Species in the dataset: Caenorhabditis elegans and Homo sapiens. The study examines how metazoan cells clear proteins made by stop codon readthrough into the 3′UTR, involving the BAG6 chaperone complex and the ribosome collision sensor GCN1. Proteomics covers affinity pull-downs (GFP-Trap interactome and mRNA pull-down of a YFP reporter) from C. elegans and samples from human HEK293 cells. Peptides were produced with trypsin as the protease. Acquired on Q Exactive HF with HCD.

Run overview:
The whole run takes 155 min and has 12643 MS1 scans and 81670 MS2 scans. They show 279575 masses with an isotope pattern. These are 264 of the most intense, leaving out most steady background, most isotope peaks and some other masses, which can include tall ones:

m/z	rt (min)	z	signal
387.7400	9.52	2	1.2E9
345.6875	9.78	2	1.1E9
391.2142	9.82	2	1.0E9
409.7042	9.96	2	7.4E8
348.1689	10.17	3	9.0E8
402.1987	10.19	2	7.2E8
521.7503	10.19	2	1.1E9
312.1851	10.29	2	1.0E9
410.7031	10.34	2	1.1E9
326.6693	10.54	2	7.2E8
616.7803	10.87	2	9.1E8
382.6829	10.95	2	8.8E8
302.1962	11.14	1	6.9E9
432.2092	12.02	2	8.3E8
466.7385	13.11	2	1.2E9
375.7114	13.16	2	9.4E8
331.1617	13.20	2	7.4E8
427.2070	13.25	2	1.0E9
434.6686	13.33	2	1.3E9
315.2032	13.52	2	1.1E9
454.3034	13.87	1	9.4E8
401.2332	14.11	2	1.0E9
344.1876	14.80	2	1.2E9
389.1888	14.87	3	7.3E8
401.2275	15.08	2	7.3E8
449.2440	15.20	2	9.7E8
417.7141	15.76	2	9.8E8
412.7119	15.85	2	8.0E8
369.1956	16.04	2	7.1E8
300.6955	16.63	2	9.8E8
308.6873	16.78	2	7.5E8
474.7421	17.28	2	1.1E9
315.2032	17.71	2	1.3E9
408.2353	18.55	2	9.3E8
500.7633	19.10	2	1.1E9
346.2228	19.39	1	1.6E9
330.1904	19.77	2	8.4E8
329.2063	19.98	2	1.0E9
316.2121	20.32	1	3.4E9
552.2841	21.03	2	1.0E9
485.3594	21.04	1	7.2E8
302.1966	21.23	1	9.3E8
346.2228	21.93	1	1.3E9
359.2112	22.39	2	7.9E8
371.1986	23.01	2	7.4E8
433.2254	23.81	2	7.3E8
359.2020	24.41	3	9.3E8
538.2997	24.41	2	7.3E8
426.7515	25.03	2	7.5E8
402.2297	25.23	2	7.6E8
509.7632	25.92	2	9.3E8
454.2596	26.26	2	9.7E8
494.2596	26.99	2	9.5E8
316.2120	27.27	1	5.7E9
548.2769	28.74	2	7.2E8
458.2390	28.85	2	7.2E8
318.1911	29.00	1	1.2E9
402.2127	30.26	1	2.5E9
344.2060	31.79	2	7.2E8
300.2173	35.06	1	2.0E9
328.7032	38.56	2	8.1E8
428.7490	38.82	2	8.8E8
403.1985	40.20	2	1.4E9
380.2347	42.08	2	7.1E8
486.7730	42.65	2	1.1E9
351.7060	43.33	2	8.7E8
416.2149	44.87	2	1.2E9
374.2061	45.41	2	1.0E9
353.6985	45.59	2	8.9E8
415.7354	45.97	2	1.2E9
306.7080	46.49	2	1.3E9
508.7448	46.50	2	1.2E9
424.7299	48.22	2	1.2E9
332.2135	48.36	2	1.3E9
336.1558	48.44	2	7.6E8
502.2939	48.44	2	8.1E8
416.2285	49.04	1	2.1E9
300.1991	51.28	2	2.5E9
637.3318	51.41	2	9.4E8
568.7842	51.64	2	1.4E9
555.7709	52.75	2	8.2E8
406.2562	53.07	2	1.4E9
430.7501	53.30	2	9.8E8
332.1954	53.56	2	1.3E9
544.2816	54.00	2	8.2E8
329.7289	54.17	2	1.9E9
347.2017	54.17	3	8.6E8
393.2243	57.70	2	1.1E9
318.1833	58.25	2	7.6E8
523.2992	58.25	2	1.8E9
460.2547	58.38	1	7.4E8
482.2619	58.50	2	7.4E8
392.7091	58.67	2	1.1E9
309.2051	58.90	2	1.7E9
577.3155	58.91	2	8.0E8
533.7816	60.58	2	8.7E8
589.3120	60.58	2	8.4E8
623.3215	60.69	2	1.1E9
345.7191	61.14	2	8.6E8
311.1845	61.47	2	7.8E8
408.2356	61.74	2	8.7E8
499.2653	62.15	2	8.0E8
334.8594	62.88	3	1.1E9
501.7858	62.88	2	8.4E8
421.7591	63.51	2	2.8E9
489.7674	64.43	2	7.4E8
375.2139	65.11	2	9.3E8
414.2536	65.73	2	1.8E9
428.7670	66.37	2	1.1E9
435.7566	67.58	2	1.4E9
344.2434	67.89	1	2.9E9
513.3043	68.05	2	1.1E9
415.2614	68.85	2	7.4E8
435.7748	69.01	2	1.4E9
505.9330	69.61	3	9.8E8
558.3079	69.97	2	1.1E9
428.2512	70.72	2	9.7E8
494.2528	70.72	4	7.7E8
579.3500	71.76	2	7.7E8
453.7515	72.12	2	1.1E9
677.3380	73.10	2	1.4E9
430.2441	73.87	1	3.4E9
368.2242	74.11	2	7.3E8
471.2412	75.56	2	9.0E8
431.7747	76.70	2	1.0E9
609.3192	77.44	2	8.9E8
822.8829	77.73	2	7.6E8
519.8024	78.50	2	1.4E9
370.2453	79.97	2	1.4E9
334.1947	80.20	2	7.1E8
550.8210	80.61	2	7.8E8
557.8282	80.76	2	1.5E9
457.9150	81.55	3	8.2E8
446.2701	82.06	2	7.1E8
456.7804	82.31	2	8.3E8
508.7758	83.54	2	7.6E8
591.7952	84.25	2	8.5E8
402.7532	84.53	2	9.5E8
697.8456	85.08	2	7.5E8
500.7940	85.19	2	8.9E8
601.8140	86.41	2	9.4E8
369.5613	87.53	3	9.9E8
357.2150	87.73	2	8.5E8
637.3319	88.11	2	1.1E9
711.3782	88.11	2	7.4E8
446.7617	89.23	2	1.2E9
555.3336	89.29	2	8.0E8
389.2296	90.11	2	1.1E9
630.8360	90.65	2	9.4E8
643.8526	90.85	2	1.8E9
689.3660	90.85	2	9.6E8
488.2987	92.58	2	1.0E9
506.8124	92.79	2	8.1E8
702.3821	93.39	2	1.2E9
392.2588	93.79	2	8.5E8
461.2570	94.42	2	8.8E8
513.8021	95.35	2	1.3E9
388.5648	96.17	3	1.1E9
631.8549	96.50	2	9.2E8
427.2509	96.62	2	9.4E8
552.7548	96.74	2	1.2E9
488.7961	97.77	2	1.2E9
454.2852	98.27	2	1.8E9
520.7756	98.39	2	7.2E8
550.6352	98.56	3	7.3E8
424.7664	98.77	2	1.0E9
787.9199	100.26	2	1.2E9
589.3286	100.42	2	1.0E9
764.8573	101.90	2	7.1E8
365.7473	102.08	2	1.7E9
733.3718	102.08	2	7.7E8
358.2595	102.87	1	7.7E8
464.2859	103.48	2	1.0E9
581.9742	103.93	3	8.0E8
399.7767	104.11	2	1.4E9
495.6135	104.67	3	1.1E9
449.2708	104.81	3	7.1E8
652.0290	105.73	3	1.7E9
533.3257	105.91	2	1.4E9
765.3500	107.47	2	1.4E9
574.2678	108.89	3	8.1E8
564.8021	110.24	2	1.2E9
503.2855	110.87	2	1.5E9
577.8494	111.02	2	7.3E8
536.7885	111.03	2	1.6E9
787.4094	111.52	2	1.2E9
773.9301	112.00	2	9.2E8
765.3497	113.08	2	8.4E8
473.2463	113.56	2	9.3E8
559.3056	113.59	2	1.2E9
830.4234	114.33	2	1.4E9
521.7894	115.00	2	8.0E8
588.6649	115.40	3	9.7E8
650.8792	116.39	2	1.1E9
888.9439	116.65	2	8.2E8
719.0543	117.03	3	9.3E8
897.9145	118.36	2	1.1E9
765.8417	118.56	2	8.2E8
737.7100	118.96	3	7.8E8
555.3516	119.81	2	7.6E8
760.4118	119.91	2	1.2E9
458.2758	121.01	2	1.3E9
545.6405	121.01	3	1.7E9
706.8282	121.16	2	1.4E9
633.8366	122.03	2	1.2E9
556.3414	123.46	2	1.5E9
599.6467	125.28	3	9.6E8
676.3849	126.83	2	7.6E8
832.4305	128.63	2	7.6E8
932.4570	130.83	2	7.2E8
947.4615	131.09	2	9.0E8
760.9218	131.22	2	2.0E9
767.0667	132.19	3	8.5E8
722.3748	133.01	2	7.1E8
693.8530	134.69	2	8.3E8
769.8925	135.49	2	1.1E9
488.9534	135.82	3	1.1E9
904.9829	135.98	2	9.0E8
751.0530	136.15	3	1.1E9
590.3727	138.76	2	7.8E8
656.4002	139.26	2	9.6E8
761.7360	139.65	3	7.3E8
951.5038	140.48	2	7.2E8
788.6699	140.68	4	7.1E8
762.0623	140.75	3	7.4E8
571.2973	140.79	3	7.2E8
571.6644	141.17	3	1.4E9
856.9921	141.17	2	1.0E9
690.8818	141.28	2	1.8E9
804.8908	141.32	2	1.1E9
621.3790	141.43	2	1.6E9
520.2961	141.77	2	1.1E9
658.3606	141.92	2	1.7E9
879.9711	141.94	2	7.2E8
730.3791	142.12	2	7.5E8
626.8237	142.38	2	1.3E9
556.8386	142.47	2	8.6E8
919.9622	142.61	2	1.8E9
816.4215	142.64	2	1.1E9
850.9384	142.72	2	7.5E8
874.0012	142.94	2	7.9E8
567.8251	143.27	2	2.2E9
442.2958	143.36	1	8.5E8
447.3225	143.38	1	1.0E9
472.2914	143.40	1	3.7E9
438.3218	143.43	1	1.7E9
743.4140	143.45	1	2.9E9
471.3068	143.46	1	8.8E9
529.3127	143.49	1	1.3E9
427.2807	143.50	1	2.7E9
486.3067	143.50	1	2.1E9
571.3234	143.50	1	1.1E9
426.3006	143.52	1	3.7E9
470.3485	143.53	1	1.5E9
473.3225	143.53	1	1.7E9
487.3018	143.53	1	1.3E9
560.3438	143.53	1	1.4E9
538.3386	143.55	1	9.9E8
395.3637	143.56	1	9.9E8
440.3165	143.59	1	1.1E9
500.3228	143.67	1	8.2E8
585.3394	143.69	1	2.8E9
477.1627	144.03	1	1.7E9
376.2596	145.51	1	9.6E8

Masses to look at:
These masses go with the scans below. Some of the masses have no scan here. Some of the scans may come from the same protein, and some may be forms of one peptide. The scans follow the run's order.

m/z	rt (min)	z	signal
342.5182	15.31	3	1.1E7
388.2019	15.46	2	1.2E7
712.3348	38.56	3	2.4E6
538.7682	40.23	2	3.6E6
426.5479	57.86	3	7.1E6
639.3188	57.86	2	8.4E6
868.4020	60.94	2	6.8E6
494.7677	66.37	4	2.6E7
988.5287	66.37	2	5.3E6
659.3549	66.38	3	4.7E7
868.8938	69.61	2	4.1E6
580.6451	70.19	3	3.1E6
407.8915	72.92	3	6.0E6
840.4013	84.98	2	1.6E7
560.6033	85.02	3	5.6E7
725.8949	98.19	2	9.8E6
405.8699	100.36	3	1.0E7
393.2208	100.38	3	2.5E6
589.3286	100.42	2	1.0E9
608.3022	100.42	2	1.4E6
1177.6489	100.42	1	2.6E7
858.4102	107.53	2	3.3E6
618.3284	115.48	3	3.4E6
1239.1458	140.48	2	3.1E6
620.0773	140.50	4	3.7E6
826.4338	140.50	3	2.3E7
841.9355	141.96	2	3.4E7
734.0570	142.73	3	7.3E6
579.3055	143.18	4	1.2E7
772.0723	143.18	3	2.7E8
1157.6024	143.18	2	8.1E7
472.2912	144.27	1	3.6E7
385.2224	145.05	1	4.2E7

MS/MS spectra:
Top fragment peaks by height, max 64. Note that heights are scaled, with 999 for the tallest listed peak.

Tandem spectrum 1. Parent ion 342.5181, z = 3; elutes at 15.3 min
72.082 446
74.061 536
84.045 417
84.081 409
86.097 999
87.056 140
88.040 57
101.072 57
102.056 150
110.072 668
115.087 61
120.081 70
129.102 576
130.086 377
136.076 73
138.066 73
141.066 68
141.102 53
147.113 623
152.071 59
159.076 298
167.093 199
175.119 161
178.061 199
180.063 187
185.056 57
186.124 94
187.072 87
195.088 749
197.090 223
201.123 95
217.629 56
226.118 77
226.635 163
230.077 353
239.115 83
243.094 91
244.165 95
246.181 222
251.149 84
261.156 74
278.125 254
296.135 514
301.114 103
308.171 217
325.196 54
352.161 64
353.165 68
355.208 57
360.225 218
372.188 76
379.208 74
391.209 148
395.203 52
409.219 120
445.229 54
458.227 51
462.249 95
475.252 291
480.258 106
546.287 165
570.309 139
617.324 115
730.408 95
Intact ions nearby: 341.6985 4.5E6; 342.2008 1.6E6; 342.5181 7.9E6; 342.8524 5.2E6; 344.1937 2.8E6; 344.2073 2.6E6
Assigned peaks: 72.082 (V immonium); 74.061 (y1^2); 84.081 (K-NH3 immonium); 86.097 (L/I immonium); 87.056 (N immonium); 110.072 (H immonium); 129.102 (y1-H2O); 130.086 (y1-NH3); 141.066 (b2-H2O); 147.113 (y1); 159.076 (b2); 167.093 (internal GH-CO); 187.072 (internal AN[Deamidated]); 195.088 (internal GH); 230.077 (internal N[Deamidated]N); 246.181 (y2); 251.149 (internal HL); 278.125 (b3-H2O); 296.135 (b3); 301.114 (internal AN[Deamidated]N); 308.171 (internal GHL); 360.225 (y3); 379.208 (internal GHLA); 391.209 (b4-H2O); 409.219 (b4); 458.227 (y4-NH3); 462.249 (b5-H2O); 475.252 (y4); 480.258 (b5); 546.287 (y5); 617.324 (y6); 730.408 (y7)
First choice: TGHLAAN[Deamidated]NVK (fairly confident); or TGHLAANN[Deamidated]VK (doubtful)

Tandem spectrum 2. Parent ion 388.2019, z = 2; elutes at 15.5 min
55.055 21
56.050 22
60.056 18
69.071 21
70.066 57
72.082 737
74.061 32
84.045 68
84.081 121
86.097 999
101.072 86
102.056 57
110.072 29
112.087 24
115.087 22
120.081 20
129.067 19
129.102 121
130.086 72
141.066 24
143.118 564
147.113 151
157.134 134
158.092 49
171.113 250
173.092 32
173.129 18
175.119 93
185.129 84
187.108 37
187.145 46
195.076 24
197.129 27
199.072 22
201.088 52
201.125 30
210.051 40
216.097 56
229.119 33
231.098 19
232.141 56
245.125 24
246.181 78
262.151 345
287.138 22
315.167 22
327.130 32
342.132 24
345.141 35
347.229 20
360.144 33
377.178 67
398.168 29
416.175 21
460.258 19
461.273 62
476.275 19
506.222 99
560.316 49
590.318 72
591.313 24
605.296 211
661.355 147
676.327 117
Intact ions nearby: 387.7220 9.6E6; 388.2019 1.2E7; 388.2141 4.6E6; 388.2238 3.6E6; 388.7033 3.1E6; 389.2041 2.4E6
Assigned peaks: 72.082 (V immonium); 84.045 (E-H2O immonium); 102.056 (E immonium); 112.087 (R-NH3 immonium); 143.118 (a2); 158.092 (y1-NH3); 171.113 (b2); 175.119 (y1); 201.125 (internal VE-CO); 229.119 (internal VE); 245.125 (y2-NH3); 262.151 (y2); 377.178 (y3); 506.222 (y4); 605.296 (y5); 676.327 (y6)
First choice: VAVEDSR (confident)

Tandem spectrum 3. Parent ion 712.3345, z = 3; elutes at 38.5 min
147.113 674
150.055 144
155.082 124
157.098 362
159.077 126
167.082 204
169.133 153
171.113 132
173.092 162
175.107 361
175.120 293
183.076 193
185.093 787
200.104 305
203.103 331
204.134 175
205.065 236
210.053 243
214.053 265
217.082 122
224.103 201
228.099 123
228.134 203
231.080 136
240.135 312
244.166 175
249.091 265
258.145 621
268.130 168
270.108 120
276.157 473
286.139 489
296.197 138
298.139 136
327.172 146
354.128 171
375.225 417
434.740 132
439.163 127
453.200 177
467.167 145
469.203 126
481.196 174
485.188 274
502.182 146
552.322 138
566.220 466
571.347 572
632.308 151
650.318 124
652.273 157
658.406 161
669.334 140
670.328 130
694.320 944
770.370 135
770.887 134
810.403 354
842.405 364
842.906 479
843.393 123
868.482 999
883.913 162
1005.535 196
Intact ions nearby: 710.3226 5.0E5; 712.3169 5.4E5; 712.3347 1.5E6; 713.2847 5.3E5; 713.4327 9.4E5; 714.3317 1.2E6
Assigned peaks: none
First choice: no confident match

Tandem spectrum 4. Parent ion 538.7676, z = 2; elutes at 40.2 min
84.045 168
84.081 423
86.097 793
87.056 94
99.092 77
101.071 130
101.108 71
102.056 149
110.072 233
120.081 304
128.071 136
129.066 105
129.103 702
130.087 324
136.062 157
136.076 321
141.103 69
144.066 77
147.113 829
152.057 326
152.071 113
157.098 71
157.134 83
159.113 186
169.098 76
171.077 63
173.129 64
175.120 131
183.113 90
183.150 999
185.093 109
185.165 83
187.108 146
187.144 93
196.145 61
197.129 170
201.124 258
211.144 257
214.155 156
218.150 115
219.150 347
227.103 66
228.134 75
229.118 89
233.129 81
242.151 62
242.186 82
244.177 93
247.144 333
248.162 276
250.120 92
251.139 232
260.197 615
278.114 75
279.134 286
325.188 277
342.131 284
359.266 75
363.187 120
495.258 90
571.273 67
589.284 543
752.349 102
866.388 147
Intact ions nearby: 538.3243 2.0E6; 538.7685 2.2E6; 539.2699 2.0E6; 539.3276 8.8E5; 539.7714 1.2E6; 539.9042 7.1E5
Assigned peaks: 84.045 (E-H2O immonium); 84.081 (K-NH3 immonium); 86.097 (L/I immonium); 87.056 (N immonium); 101.108 (K immonium); 102.056 (E immonium); 129.103 (y1-H2O); 130.087 (y1-NH3); 136.076 (Y immonium); 147.113 (y1); 183.150 (a2); 211.144 (b2); 248.162 (y2); 325.188 (b3); 342.131 (internal PED); 363.187 (y3); 571.273 (y5-H2O); 589.284 (y5); 752.349 (y6); 866.388 (y7)
First choice: PINYPEDTK (confident)

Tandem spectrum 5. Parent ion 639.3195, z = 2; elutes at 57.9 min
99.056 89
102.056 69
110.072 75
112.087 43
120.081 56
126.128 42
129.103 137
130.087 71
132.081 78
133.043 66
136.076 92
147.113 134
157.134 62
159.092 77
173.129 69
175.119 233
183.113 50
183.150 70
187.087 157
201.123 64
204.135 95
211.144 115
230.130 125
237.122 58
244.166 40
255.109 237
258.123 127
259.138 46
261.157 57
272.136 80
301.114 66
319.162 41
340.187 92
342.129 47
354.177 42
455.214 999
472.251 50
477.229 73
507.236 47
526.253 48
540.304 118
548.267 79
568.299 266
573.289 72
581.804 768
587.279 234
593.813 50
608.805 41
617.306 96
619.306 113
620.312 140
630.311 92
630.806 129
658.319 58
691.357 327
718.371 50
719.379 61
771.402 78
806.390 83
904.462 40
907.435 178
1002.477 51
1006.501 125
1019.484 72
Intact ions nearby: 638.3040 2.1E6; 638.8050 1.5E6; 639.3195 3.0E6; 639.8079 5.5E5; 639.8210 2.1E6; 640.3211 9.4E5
Assigned peaks: 112.087 (R-NH3 immonium); 133.043 (C(cam) immonium); 173.129 (internal VT-CO); 175.119 (y1); 183.113 (internal VT-H2O); 201.123 (internal VT); 255.109 (b2-NH3); 259.138 (y2-NH3); 272.136 (b2); 354.177 (b3-NH3); 472.251 (b4); 507.236 (y4); 573.289 (y10-NH3^2); 581.804 (y10^2); 587.279 (b5); 630.311 (prec-H2O^2); 630.806 (prec-NH3^2); 658.319 (b6); 691.357 (y6); 771.402 (b7); 806.390 (y7); 907.435 (y8); 1002.477 (b9); 1006.501 (y9)
First choice: DRVTDALC[Carbamidomethyl]ATR (confident)
Apparently also in the isolation window: AWDNAVAAGTDGK (2+), giving 147.113 (y1); 204.135 (y2); 258.123 (b2); 319.162 (y3); 477.229 (y5); 548.267 (y6); 619.306 (y7); 718.371 (y8)

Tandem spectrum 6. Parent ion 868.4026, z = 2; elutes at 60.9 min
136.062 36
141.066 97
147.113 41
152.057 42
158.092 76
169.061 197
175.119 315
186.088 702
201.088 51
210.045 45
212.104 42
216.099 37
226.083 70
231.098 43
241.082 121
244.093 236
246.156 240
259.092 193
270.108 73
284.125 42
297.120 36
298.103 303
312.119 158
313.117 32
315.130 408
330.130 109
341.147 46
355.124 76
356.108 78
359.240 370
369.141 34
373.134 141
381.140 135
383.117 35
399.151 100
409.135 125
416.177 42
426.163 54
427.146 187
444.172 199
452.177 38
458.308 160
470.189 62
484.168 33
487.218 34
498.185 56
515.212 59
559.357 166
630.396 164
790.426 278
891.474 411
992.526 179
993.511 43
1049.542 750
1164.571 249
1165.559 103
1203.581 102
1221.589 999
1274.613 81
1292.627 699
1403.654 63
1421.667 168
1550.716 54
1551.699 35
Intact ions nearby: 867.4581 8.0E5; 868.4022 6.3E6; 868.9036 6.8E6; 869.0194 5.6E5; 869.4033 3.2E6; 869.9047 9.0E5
Assigned peaks: 158.092 (a2); 169.061 (b2-NH3); 175.119 (y1); 186.088 (b2); 201.088 (internal EA); 216.099 (internal NE-CO); 226.083 (internal NE-H2O); 231.098 (internal EE-CO); 241.082 (internal EE-H2O); 244.093 (internal NE); 246.156 (y2); 259.092 (internal EE); 297.120 (b3-H2O); 298.103 (b3-NH3); 312.119 (internal EEA-H2O); 315.130 (b3); 330.130 (internal EEA); 355.124 (internal NEE-H2O); 359.240 (y3); 373.134 (internal NEE); 416.177 (a4); 426.163 (b4-H2O); 427.146 (b4-NH3); 444.172 (b4); 458.308 (y4); 487.218 (a5); 498.185 (b5-NH3); 515.212 (b5); 559.357 (y5); 630.396 (y6); 790.426 (y7); 891.474 (y8); 992.526 (y9); 1049.542 (y10); 1164.571 (y11); 1203.581 (y12-H2O); 1221.589 (y12); 1274.613 (y13-H2O); 1292.627 (y13); 1403.654 (y14-H2O); 1421.667 (y14); 1550.716 (y15)
First choice: ANEEAGDGTTC[Carbamidomethyl]ATVLAR (confident)

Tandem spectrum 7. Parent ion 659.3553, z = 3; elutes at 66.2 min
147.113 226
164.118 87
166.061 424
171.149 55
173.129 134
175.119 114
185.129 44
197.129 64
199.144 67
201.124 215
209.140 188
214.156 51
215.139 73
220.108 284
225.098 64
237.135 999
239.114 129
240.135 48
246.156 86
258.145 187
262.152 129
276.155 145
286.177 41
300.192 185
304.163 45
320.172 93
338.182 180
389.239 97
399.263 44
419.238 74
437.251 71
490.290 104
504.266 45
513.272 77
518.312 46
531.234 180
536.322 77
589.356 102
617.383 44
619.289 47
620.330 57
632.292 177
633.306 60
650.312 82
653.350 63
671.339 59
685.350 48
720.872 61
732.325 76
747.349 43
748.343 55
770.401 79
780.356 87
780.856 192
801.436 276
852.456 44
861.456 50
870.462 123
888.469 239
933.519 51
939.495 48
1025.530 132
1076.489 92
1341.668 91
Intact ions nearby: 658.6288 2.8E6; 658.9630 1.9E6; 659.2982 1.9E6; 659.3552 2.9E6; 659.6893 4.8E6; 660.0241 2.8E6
Assigned peaks: 147.113 (y1); 171.149 (internal VV-CO); 173.129 (internal TV-CO); 197.129 (internal TL-H2O); 199.144 (internal VV); 201.124 (internal TV); 209.140 (a2); 215.139 (internal TL); 225.098 (internal HS); 237.135 (b2); 239.114 (internal HT); 258.145 (y2-H2O); 276.155 (y2); 286.177 (y5-H2O^2); 300.192 (internal TVV); 320.172 (b3-H2O); 338.182 (b3); 389.239 (y3); 399.263 (internal TVVV); 419.238 (b4-H2O); 437.251 (b4); 490.290 (y4); 504.266 (y9-H2O^2); 513.272 (y9^2); 518.312 (b5-H2O); 536.322 (b5); 589.356 (y5); 617.383 (b6-H2O); 653.350 (prec-H2O^3); 671.339 (y12^2); 685.350 (b13-H2O^2); 720.872 (y13^2); 770.401 (y14^2); 801.436 (y7); 861.456 (y16-H2O^2); 870.462 (y16^2); 888.469 (y8); 933.519 (b9-H2O); 1025.530 (y9); 1341.668 (y12)
First choice: VHTVVVSTQHSPDVTLEK (confident)

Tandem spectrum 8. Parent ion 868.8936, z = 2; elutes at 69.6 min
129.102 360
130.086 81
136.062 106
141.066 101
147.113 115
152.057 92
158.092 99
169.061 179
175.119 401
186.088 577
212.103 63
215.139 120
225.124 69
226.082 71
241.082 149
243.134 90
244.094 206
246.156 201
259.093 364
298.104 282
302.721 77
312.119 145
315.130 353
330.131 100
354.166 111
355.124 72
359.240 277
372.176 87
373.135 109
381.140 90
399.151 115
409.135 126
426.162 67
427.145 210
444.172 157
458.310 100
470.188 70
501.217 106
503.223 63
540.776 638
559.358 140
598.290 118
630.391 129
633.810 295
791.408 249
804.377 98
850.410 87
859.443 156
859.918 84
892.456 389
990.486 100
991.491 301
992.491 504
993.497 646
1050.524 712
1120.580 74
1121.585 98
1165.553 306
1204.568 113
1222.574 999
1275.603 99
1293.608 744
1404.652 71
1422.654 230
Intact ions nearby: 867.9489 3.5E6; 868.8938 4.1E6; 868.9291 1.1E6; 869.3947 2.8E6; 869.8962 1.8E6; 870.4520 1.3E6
Assigned peaks: none
First choice: no confident match

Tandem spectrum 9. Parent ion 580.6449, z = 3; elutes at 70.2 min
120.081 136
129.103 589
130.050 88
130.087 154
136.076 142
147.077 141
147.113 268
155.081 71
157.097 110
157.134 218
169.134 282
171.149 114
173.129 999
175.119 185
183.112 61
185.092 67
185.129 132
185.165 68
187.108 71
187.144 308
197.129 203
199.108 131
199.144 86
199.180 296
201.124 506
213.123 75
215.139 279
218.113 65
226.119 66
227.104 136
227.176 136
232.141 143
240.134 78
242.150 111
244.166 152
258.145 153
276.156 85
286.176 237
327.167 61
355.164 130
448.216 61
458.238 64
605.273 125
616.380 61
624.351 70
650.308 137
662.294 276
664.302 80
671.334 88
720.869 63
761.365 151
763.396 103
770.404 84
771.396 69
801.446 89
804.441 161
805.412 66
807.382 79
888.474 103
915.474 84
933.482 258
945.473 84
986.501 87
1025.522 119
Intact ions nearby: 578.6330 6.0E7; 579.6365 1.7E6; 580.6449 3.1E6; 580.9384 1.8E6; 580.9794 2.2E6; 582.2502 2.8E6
Relative to scan 7, this peptide measures about 236.13 Da lighter. Shared peaks include that scan's y1, y2, y7, y8, y9, y12^2, y13^2 and y14^2. Moved by the same mass: that scan's b4 to 201.124 (b2 here).
Assigned peaks: 129.103 (y1-H2O); 130.087 (y1-NH3); 147.113 (y1); 173.129 (a2); 183.112 (b2-H2O); 201.124 (b2); 258.145 (y2-H2O); 276.156 (y2); 286.176 (y5-H2O^2); 671.334 (y12^2); 720.869 (y13^2); 770.404 (y14^2); 801.446 (y7); 888.474 (y8); 1025.522 (y9)
First choice: TVVVSTQHSPDVTLEK (confident)

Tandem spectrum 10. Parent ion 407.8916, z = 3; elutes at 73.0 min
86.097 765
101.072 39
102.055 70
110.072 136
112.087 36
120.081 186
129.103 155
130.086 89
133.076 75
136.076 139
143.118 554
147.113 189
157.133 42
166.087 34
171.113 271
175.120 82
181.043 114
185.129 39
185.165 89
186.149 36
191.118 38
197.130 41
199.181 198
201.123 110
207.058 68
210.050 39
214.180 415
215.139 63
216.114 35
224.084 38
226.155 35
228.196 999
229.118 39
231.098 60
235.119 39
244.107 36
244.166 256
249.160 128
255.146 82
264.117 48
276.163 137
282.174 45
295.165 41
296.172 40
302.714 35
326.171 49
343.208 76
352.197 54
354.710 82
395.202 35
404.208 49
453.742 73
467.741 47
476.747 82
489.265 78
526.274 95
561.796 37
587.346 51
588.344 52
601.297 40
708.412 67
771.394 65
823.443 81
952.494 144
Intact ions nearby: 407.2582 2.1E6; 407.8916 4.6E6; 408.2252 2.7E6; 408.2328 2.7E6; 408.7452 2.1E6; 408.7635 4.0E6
Relative to scan 2, the neutral mass is about 446.26 Da heavier. Shared peaks include that scan's b2. Moved by the same mass: that scan's y2 to 708.412 (y6 here), y3 to 823.443 (y7 here), y4 to 952.494 (y8 here).
Assigned peaks: 86.097 (L/I immonium); 102.055 (E immonium); 110.072 (H immonium); 112.087 (R-NH3 immonium); 143.118 (a2); 171.113 (b2); 255.146 (y2); 352.197 (y3); 354.710 (y6^2); 467.741 (y8-H2O^2); 476.747 (y8^2); 526.274 (y9^2); 561.796 (y10^2); 708.412 (y6); 823.443 (y7); 952.494 (y8)
First choice: VAVEDSRLPHV (confident)

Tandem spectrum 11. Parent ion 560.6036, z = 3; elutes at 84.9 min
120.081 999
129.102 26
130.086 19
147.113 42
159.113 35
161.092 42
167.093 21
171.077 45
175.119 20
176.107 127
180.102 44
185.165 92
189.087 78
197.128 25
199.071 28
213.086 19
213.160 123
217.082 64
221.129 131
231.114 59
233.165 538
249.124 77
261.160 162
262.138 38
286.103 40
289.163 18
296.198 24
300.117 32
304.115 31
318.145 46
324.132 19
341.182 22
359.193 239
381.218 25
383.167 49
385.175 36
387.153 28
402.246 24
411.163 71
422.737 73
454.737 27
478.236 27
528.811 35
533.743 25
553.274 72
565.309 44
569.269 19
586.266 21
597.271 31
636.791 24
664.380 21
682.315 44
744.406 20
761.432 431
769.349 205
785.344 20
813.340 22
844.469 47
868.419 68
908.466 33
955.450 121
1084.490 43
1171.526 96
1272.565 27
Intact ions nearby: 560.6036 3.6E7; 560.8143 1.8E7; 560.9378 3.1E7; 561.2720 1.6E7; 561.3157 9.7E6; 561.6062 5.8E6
Assigned peaks: 120.081 (F immonium); 129.102 (y1-H2O); 130.086 (y1-NH3); 147.113 (y1); 161.092 (internal TS-CO); 171.077 (internal TS-H2O); 180.102 (y3^2); 189.087 (internal TS); 199.071 (internal SE-H2O); 213.086 (internal PD); 217.082 (internal SE); 221.129 (internal FT-CO); 231.114 (internal FT-H2O); 233.165 (a2); 249.124 (internal FT); 261.160 (b2); 262.138 (y2); 286.103 (internal SES-H2O); 304.115 (internal SES); 324.132 (internal EGH); 341.182 (y3-H2O); 359.193 (y3); 385.175 (y7^2); 411.163 (internal SEGH); 533.743 (y10-H2O^2); 553.274 (y5); 586.266 (y11^2); 636.791 (y12^2); 682.315 (y6); 769.349 (y7); 868.419 (y8); 955.450 (y9); 1084.490 (y10); 1171.526 (y11); 1272.565 (y12)
First choice: FLFTSESVSEGHPDK (confident)
Apparently also in the isolation window: VLM[Oxidation]PVYLNR (2+), giving 175.119 (y1); 213.160 (b2); 289.163 (y2); 402.246 (y3); 565.309 (y4); 664.380 (y5); 761.432 (y6); 908.466 (y7)

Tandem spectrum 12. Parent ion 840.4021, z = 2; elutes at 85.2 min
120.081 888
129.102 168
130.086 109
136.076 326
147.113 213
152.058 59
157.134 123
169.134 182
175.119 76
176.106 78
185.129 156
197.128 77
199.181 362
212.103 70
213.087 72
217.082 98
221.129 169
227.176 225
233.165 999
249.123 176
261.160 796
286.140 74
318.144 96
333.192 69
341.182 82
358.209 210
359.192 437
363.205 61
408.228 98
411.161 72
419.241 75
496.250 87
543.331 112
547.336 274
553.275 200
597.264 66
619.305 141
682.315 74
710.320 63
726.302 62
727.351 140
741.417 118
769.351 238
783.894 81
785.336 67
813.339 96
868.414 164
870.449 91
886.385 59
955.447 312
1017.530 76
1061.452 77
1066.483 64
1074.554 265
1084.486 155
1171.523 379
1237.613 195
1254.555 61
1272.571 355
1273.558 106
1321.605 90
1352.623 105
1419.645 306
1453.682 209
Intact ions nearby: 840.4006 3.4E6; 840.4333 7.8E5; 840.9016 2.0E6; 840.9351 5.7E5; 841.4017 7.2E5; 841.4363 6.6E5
Same neutral mass as scan 11, at another charge and at about the same time. The peaks in common include scan 11's y5, y6, y7, y8, y9, y10, y11 and y12.
Assigned peaks: 120.081 (F immonium); 129.102 (y1-H2O); 130.086 (y1-NH3); 147.113 (y1); 213.087 (internal PD); 217.082 (internal SE); 221.129 (internal FT-CO); 233.165 (a2); 249.123 (internal FT); 261.160 (b2); 341.182 (y3-H2O); 359.192 (y3); 408.228 (b3); 411.161 (internal SEGH); 496.250 (y4); 553.275 (y5); 682.315 (y6); 710.320 (y13^2); 769.351 (y7); 868.414 (y8); 955.447 (y9); 1066.483 (y10-H2O); 1084.486 (y10); 1171.523 (y11); 1254.555 (y12-H2O); 1272.571 (y12); 1321.605 (b12); 1419.645 (y13)
First choice: FLFTSESVSEGHPDK (confident)

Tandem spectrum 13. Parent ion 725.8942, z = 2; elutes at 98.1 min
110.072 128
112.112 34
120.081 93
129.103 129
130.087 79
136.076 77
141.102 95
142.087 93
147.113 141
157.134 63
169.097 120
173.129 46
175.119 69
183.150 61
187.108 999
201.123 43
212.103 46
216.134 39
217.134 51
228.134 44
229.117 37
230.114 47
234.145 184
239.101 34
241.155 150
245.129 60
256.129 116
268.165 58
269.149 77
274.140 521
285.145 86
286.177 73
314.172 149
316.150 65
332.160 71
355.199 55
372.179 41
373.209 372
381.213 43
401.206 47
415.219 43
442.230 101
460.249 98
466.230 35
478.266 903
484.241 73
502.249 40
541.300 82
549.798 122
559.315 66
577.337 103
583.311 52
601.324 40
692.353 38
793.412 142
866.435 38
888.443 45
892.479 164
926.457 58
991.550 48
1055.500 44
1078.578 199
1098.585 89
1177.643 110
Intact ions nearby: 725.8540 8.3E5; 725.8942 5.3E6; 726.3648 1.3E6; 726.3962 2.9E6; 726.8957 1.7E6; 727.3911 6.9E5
Assigned peaks: 120.081 (F immonium); 129.103 (y1-H2O); 130.087 (y1-NH3); 147.113 (y1); 169.097 (internal VS-H2O); 187.108 (internal VS); 201.123 (internal EV-CO); 216.134 (y2-H2O); 217.134 (internal PF-CO); 229.117 (internal EV); 234.145 (y2); 245.129 (internal PF); 256.129 (b2-H2O); 274.140 (b2); 286.177 (internal K[Carboxymethyl]V); 316.150 (internal VSE); 332.160 (internal PFS); 355.199 (b3-H2O); 373.209 (b3); 381.213 (y3); 415.219 (internal VVSE); 442.230 (b4-H2O); 478.266 (y4); 541.300 (b5-H2O); 559.315 (b5); 577.337 (y5); 793.412 (y7); 892.479 (y8); 991.550 (y9); 1078.578 (y10); 1177.643 (y11)
First choice: SK[Carboxymethyl]VSVVSEVPFSK (leaning)

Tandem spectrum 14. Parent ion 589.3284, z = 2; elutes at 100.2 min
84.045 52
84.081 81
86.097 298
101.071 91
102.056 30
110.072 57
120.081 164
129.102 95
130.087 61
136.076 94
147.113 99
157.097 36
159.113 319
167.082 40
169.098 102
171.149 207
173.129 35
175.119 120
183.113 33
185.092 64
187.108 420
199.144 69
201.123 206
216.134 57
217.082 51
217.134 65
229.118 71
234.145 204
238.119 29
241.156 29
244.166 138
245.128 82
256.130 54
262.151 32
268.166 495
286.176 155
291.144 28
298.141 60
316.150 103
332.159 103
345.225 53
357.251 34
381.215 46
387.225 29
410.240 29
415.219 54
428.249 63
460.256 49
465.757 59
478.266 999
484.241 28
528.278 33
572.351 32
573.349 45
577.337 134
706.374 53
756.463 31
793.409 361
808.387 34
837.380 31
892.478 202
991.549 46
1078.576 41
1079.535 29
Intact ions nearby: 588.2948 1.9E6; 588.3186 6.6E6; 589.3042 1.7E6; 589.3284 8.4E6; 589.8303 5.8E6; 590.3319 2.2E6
Assigned peaks: 84.045 (E-H2O immonium); 84.081 (K-NH3 immonium); 102.056 (E immonium); 120.081 (F immonium); 129.102 (y1-H2O); 130.087 (y1-NH3); 147.113 (y1); 159.113 (a2); 169.098 (b2-H2O); 171.149 (internal VV-CO); 187.108 (b2); 199.144 (internal VV); 201.123 (internal EV-CO); 216.134 (y2-H2O); 217.082 (internal SE); 217.134 (internal PF-CO); 229.118 (internal EV); 234.145 (y2); 245.128 (internal PF); 268.166 (b3-H2O); 286.176 (b3); 298.141 (internal VSE-H2O); 316.150 (internal VSE); 332.159 (internal PFS); 381.215 (y3); 415.219 (internal VVSE); 460.256 (y4-H2O); 478.266 (y4); 577.337 (y5); 706.374 (y6); 793.409 (y7); 892.478 (y8); 991.549 (y9); 1078.576 (y10)
First choice: VSVVSEVPFSK (confident)

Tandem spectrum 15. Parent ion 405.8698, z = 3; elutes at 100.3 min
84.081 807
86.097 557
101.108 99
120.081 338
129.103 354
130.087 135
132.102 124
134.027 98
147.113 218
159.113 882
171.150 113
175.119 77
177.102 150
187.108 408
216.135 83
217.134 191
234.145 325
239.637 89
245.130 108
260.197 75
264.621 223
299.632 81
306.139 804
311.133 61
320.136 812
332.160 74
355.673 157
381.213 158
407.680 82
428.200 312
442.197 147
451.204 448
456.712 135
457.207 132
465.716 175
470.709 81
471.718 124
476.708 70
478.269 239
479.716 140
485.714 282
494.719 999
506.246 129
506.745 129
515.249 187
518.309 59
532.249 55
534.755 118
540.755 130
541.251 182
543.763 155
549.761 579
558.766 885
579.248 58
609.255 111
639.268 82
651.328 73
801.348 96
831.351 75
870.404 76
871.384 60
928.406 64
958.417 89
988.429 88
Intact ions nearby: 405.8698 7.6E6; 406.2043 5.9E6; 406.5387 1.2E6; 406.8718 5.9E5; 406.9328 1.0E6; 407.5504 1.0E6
Against scan 14, the neutral mass is about 37.95 Da heavier. Recurring here: scan 14's b2, y1, y2, y3 and y4. Shifted by that mass: scan 14's y7 to 831.351.
Assigned peaks: 84.081 (K-NH3 immonium); 101.108 (K immonium); 120.081 (F immonium); 129.103 (y1-H2O); 130.087 (y1-NH3); 147.113 (y1); 159.113 (a2); 187.108 (b2); 216.135 (y2-H2O); 234.145 (y2); 239.637 (y4^2); 332.160 (internal PFS); 381.213 (y3); 456.712 (y8-H2O^2); 457.207 (y8-NH3^2); 465.716 (y8^2); 478.269 (y4); 506.246 (y9-H2O^2); 506.745 (y9-H2O^2 iso1); 515.249 (y9^2); 549.761 (y10-H2O^2); 558.766 (y10^2); 639.268 (b6); 831.351 (y7)
First choice: VSVVSEVPFSK + a calcium ion in place of two protons (+37.947 Da) (site open) (fairly confident)

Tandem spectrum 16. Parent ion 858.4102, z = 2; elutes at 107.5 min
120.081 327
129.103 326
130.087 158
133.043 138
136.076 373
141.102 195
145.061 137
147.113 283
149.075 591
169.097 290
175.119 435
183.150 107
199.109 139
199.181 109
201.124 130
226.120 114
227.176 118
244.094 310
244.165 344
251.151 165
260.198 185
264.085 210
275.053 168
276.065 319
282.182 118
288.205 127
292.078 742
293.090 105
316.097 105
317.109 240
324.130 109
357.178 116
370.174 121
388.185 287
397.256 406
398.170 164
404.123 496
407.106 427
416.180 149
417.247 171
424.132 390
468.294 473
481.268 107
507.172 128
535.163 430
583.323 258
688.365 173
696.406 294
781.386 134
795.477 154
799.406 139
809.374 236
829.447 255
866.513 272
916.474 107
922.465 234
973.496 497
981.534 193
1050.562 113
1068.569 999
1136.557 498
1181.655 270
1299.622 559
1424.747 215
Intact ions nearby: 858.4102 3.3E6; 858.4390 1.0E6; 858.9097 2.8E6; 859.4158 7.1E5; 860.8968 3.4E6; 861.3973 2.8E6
Assigned peaks: 129.103 (y1-H2O); 130.087 (y1-NH3); 133.043 (C(cam) immonium); 147.113 (y1); 260.198 (y2); 264.085 (a2); 292.078 (b2); 324.130 (internal DAH); 357.178 (internal DQI); 397.256 (y3); 404.123 (internal C[Carbamidomethyl]DQ); 407.106 (b3); 468.294 (y4); 507.172 (a4); 535.163 (b4); 583.323 (y5); 696.406 (y6); 795.477 (y7); 866.513 (y8); 981.534 (y9); 1050.562 (y10-H2O); 1068.569 (y10); 1181.655 (y11); 1424.747 (y13)
First choice: MC[Carbamidomethyl]DQISDAVLDAHLK (confident)

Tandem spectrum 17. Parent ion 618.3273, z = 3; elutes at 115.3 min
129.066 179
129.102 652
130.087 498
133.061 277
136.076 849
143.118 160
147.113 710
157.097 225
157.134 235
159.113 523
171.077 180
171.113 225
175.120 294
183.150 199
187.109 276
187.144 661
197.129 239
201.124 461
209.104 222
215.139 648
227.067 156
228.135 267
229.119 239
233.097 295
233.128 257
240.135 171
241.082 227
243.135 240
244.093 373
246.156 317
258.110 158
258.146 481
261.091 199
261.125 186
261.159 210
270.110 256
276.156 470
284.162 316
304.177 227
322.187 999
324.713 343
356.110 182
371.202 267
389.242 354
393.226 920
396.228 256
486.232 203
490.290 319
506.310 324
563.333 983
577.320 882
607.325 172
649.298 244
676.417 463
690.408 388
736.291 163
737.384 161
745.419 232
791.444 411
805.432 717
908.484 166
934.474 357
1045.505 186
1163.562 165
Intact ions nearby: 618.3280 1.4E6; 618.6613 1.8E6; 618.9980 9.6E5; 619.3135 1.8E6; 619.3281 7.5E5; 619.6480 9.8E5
Assigned peaks: 129.102 (y1-H2O); 130.087 (y1-NH3); 143.118 (internal LG-CO); 147.113 (y1); 157.134 (a2); 171.113 (internal LG); 187.144 (internal TL-CO); 197.129 (internal TL-H2O); 201.124 (internal LS); 209.104 (internal HA); 215.139 (internal TL); 229.119 (internal LD); 243.135 (internal LE); 244.093 (internal DQ); 258.110 (internal QE); 258.146 (y2-H2O); 276.156 (y2); 304.177 (b3-H2O); 322.187 (b3); 389.242 (y3); 393.226 (b4); 396.228 (b8^2); 490.290 (y4); 506.310 (b5); 563.333 (b6); 577.320 (y5); 676.417 (b7); 690.408 (y6); 791.444 (b8); 805.432 (y7); 934.474 (y8); 1045.505 (y9-NH3); 1163.562 (b11)
First choice: AIHALGLDQEDLSTLEK (confident)

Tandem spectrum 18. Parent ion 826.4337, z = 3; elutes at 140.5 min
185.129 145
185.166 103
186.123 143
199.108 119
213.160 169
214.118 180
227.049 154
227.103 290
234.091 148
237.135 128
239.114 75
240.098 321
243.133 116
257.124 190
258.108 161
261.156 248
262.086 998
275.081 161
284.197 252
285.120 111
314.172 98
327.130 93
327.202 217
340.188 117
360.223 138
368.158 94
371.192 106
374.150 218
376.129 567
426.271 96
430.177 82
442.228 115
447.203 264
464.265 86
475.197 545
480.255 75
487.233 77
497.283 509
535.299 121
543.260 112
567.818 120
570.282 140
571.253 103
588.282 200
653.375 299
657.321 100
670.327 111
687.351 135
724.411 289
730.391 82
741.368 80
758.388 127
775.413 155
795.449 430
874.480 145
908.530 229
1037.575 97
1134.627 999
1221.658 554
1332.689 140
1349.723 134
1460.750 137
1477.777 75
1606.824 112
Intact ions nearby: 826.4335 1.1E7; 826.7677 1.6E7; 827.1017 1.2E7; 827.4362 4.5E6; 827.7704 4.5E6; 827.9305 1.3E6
Assigned peaks: 185.129 (internal AL); 185.166 (internal VL-CO); 186.123 (internal NV-CO); 199.108 (internal PE-CO); 213.160 (internal VL); 214.118 (internal NV); 227.103 (internal PE); 234.091 (a2); 237.135 (internal VH); 240.098 (internal EQ-H2O); 243.133 (internal LE); 257.124 (internal QQ); 258.108 (internal EQ); 261.156 (y2); 262.086 (b2); 275.081 (internal C[Carbamidomethyl]N); 284.197 (internal LVA); 314.172 (internal ALE); 327.202 (internal NVL); 340.188 (internal PEI); 360.223 (y3); 371.192 (internal LEQ); 374.150 (internal C[Carbamidomethyl]NV); 376.129 (b3); 426.271 (internal NVLV); 442.228 (internal ALEQ); 447.203 (a4); 475.197 (b4); 480.255 (y4-NH3); 487.233 (internal C[Carbamidomethyl]NVL); 497.283 (y4); 567.818 (y11^2); 571.253 (b5-NH3); 588.282 (b5); 653.375 (y6); 670.327 (b6-NH3); 687.351 (b6); 724.411 (y7); 730.391 (y14-H2O^2); 741.368 (b7-NH3); 758.388 (b7); 795.449 (y8); 908.530 (y9); 1037.575 (y10); 1134.627 (y11); 1221.658 (y12); 1332.689 (y13-NH3); 1349.723 (y13); 1460.750 (y14-NH3); 1477.777 (y14); 1606.824 (y15)
First choice: TC[Carbamidomethyl]NVLVALEQQSPEIAAGVHVNK (confident)

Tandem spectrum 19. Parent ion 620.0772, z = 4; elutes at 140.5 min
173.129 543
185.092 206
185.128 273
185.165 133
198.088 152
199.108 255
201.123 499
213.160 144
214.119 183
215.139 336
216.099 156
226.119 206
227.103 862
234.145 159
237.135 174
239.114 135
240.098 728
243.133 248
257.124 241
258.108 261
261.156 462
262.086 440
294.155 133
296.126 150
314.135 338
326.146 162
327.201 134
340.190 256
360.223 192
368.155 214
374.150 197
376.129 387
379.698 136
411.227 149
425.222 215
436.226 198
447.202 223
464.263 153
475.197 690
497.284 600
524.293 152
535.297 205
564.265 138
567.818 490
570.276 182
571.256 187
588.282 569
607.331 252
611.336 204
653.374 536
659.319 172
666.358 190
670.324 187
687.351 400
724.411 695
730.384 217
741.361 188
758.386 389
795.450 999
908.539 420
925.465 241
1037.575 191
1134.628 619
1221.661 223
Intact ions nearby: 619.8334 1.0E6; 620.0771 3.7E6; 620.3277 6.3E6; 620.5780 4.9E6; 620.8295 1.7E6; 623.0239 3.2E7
The same neutral mass as scan 18, in a different charge state and at about the same time. Shared peaks include that scan's y6, y7, y8, y9, y10, y11, y11^2 and y12.
Assigned peaks: 185.092 (internal SP); 185.128 (internal AL); 185.165 (internal VL-CO); 198.088 (internal QS-H2O); 199.108 (internal PE-CO); 213.160 (internal VL); 214.119 (internal NV); 215.139 (internal LE-CO); 216.099 (internal QS); 227.103 (internal PE); 237.135 (internal VH); 240.098 (internal EQ-H2O); 243.133 (internal LE); 257.124 (internal QQ); 258.108 (internal EQ); 261.156 (y2); 262.086 (b2); 294.155 (internal GVH); 296.126 (internal SPE-H2O); 314.135 (internal SPE); 327.201 (internal NVL); 340.190 (internal PEI); 360.223 (y3); 374.150 (internal C[Carbamidomethyl]NV); 376.129 (b3); 411.227 (internal PEIA); 447.202 (a4); 475.197 (b4); 497.284 (y4); 567.818 (y11^2); 570.276 (b5-H2O); 571.256 (b5-NH3); 588.282 (b5); 611.336 (y12^2); 653.374 (y6); 666.358 (y13-H2O^2); 670.324 (b6-NH3); 687.351 (b6); 724.411 (y7); 730.384 (y14-H2O^2); 741.361 (b7-NH3); 758.386 (b7); 795.450 (y8); 908.539 (y9); 1037.575 (y10); 1134.628 (y11); 1221.661 (y12)
First choice: TC[Carbamidomethyl]NVLVALEQQSPEIAAGVHVNK (confident)

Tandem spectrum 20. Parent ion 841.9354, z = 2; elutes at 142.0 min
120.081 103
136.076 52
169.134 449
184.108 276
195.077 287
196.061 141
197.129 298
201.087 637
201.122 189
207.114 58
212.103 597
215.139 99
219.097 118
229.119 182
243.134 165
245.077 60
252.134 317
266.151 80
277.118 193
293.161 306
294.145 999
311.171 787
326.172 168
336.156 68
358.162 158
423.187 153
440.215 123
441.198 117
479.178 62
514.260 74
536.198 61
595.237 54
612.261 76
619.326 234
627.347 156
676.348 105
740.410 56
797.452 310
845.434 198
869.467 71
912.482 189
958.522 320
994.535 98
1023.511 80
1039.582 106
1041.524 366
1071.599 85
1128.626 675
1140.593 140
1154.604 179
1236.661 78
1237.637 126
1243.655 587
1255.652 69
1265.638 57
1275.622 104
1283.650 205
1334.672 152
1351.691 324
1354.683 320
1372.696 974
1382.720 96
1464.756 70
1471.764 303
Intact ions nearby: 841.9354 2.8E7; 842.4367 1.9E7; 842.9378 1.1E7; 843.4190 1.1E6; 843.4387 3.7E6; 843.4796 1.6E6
Assigned peaks: 169.134 (internal PV-CO); 184.108 (a2); 195.077 (b2-NH3); 197.129 (internal PV); 201.087 (y2-H2O); 201.122 (internal VE-CO); 212.103 (b2); 215.139 (internal IE-CO); 219.097 (y2); 229.119 (internal VE); 243.134 (internal IE); 245.077 (internal ED); 293.161 (b3-H2O); 294.145 (b3-NH3); 311.171 (b3); 326.172 (internal PVE); 358.162 (internal IED); 423.187 (b4-NH3); 440.215 (b4); 441.198 (internal PVED); 514.260 (internal RIED); 595.237 (b6-NH3); 612.261 (b6); 676.348 (b12^2); 845.434 (y7); 958.522 (y8); 994.535 (b9); 1071.599 (y9); 1128.626 (y10); 1236.661 (b11); 1243.655 (y11); 1334.672 (b12-NH3); 1351.691 (b12); 1354.683 (y12-H2O); 1372.696 (y12); 1464.756 (b13); 1471.764 (y13)
First choice: NPVEDGILRIEDLEA (confident)

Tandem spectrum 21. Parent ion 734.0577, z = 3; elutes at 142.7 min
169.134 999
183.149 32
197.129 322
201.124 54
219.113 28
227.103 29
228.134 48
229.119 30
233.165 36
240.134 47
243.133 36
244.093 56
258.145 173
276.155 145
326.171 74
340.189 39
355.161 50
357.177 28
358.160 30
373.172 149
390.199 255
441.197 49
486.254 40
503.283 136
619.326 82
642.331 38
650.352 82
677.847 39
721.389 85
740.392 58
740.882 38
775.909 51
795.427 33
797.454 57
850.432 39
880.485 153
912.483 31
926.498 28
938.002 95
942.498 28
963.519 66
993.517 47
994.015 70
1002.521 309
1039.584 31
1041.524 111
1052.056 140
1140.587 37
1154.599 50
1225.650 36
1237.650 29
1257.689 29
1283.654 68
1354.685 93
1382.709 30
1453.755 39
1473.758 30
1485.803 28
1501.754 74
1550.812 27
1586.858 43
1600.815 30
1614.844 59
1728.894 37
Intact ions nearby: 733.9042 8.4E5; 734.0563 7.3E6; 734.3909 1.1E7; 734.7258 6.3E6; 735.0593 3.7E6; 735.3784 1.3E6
Assigned peaks: 169.134 (a2); 197.129 (b2); 201.124 (internal VE-CO); 219.113 (internal AF); 228.134 (internal LN); 229.119 (internal VE); 243.133 (internal IE); 244.093 (internal NE); 258.145 (y2-H2O); 276.155 (y2); 326.171 (b3); 357.177 (internal LNE); 358.160 (internal IED); 373.172 (y3-NH3); 390.199 (y3); 441.197 (b4); 486.254 (y4-NH3); 503.283 (y4); 619.326 (b11^2); 650.352 (y5); 721.389 (y6); 740.392 (b13^2); 775.909 (b14^2); 795.427 (y13^2); 850.432 (y7); 880.485 (b8); 938.002 (y16^2); 963.519 (y8); 993.517 (y17-H2O^2); 994.015 (y17-NH3^2); 1002.521 (y17^2); 1052.056 (y18^2); 1237.650 (b11); 1550.812 (b14)
First choice: PVEDGILRIEDLEAFLNEK (confident)

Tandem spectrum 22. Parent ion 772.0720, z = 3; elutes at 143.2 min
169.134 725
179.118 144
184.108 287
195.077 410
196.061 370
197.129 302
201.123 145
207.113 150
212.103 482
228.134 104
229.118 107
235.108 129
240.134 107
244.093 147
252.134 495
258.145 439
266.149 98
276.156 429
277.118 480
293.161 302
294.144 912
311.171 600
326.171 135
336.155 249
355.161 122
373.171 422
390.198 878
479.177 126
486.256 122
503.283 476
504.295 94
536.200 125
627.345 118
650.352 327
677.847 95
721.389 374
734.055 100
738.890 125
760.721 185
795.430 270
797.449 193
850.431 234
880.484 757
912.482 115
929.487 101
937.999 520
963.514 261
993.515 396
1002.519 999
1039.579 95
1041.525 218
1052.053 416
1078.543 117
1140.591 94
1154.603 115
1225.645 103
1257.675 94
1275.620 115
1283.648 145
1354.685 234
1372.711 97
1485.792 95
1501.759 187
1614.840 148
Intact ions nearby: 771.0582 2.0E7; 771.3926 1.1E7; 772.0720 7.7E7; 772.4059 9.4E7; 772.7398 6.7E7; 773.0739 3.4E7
Against scan 21, this peptide measures about 114.04 Da heavier. The peaks in common include that scan's y5, y6, y7, y8, y13^2, y16^2, y17^2 and y18^2. Moved by the same mass: scan 21's b2 to 311.171 (b3 here).
Assigned peaks: 169.134 (internal PV-CO); 184.108 (a2); 195.077 (b2-NH3); 197.129 (internal PV); 201.123 (internal VE-CO); 212.103 (b2); 228.134 (internal LN); 229.118 (internal VE); 244.093 (internal NE); 258.145 (y2-H2O); 276.156 (y2); 293.161 (b3-H2O); 294.144 (b3-NH3); 311.171 (b3); 326.171 (internal PVE); 373.171 (y3-NH3); 390.198 (y3); 486.256 (y4-NH3); 503.283 (y4); 650.352 (y5); 721.389 (y6); 734.055 (y19^3); 738.890 (y12^2); 795.430 (y13^2); 850.431 (y7); 880.484 (y15^2); 929.487 (y16-NH3^2); 937.999 (y16^2); 963.514 (y8); 993.515 (y17-H2O^2); 1002.519 (y17^2); 1052.053 (y18^2); 1078.543 (y9)
First choice: NPVEDGILRIEDLEAFLNEK (confident)

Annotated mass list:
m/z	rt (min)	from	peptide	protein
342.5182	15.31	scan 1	TGHLAAN[Deamidated]NVK (site uncertain)	rpl-22
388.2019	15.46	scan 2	VAVEDSR	Y45G12B.2
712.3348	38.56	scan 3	not assigned	-
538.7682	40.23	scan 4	PINYPEDTK	lap-1
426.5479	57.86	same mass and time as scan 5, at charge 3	DRVTDALC[Carbamidomethyl]ATR	hsp-60
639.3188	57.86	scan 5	DRVTDALC[Carbamidomethyl]ATR	hsp-60
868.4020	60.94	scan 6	ANEEAGDGTTC[Carbamidomethyl]ATVLAR	hsp-60
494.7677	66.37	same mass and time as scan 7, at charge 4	VHTVVVSTQHSPDVTLEK	sams-1
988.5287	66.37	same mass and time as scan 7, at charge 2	VHTVVVSTQHSPDVTLEK	sams-1
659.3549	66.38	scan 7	VHTVVVSTQHSPDVTLEK	sams-1
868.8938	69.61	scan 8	not assigned	-
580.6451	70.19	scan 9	TVVVSTQHSPDVTLEK	sams-1
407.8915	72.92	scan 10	VAVEDSRLPHV	Y45G12B.2
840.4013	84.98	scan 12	FLFTSESVSEGHPDK	sams-1 (or a close relative)
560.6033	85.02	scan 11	FLFTSESVSEGHPDK	sams-1 (or a close relative)
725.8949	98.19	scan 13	SK[Carboxymethyl]VSVVSEVPFSK (uncertain)	rpl-22, if the peptide is right
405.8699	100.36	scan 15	VSVVSEVPFSK, carrying a calcium ion in place of two protons (+37.947 Da) at an undetermined site	rpl-22
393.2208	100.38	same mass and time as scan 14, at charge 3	VSVVSEVPFSK	rpl-22
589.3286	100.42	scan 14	VSVVSEVPFSK	rpl-22
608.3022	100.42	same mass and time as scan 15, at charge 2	VSVVSEVPFSK with a calcium ion in place of two protons (+37.947 Da); the site is not settled	rpl-22
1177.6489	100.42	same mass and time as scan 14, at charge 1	VSVVSEVPFSK	rpl-22
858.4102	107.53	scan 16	MC[Carbamidomethyl]DQISDAVLDAHLK	sams-1
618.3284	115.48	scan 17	AIHALGLDQEDLSTLEK	ctg-2
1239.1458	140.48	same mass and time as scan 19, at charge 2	TC[Carbamidomethyl]NVLVALEQQSPEIAAGVHVNK	sams-1
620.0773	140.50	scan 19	TC[Carbamidomethyl]NVLVALEQQSPEIAAGVHVNK	sams-1
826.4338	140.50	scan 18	TC[Carbamidomethyl]NVLVALEQQSPEIAAGVHVNK	sams-1
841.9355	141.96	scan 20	NPVEDGILRIEDLEA	rpl-22
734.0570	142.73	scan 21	PVEDGILRIEDLEAFLNEK	rpl-22
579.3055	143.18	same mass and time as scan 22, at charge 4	NPVEDGILRIEDLEAFLNEK	rpl-22
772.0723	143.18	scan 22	NPVEDGILRIEDLEAFLNEK	rpl-22
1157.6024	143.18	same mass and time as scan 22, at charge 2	NPVEDGILRIEDLEAFLNEK	rpl-22
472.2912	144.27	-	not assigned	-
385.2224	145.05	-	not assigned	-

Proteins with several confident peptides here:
- Scans 1, 14, 15, 20, 21 and 22: 5 peptides of Large ribosomal subunit protein eL22 (rpl-22, P52819). These scans cover residues 29-48, 55-64 and 72-82 of its 130 residues. Scan 13 may belong here too.
- Scans 2 and 10: 2 peptides of Zinc finger protein-like 1 homolog (Y45G12B.2, Q9N4Y9). These scans cover residues 299-309 of its 309 residues.
- Scans 5 and 6: 2 peptides of Chaperonin homolog Hsp-60, mitochondrial (hsp-60, P50140). These scans cover residues 96-112 and 410-420 of its 568 residues.
- Scans 7, 9, 11, 12, 16, 18 and 19: 5 peptides of Probable S-adenosylmethionine synthase 1 (sams-1, O17680). These scans cover residues 5-34, 90-112 and 187-204 of its 403 residues. 1 of the peptides could also come from a close relative.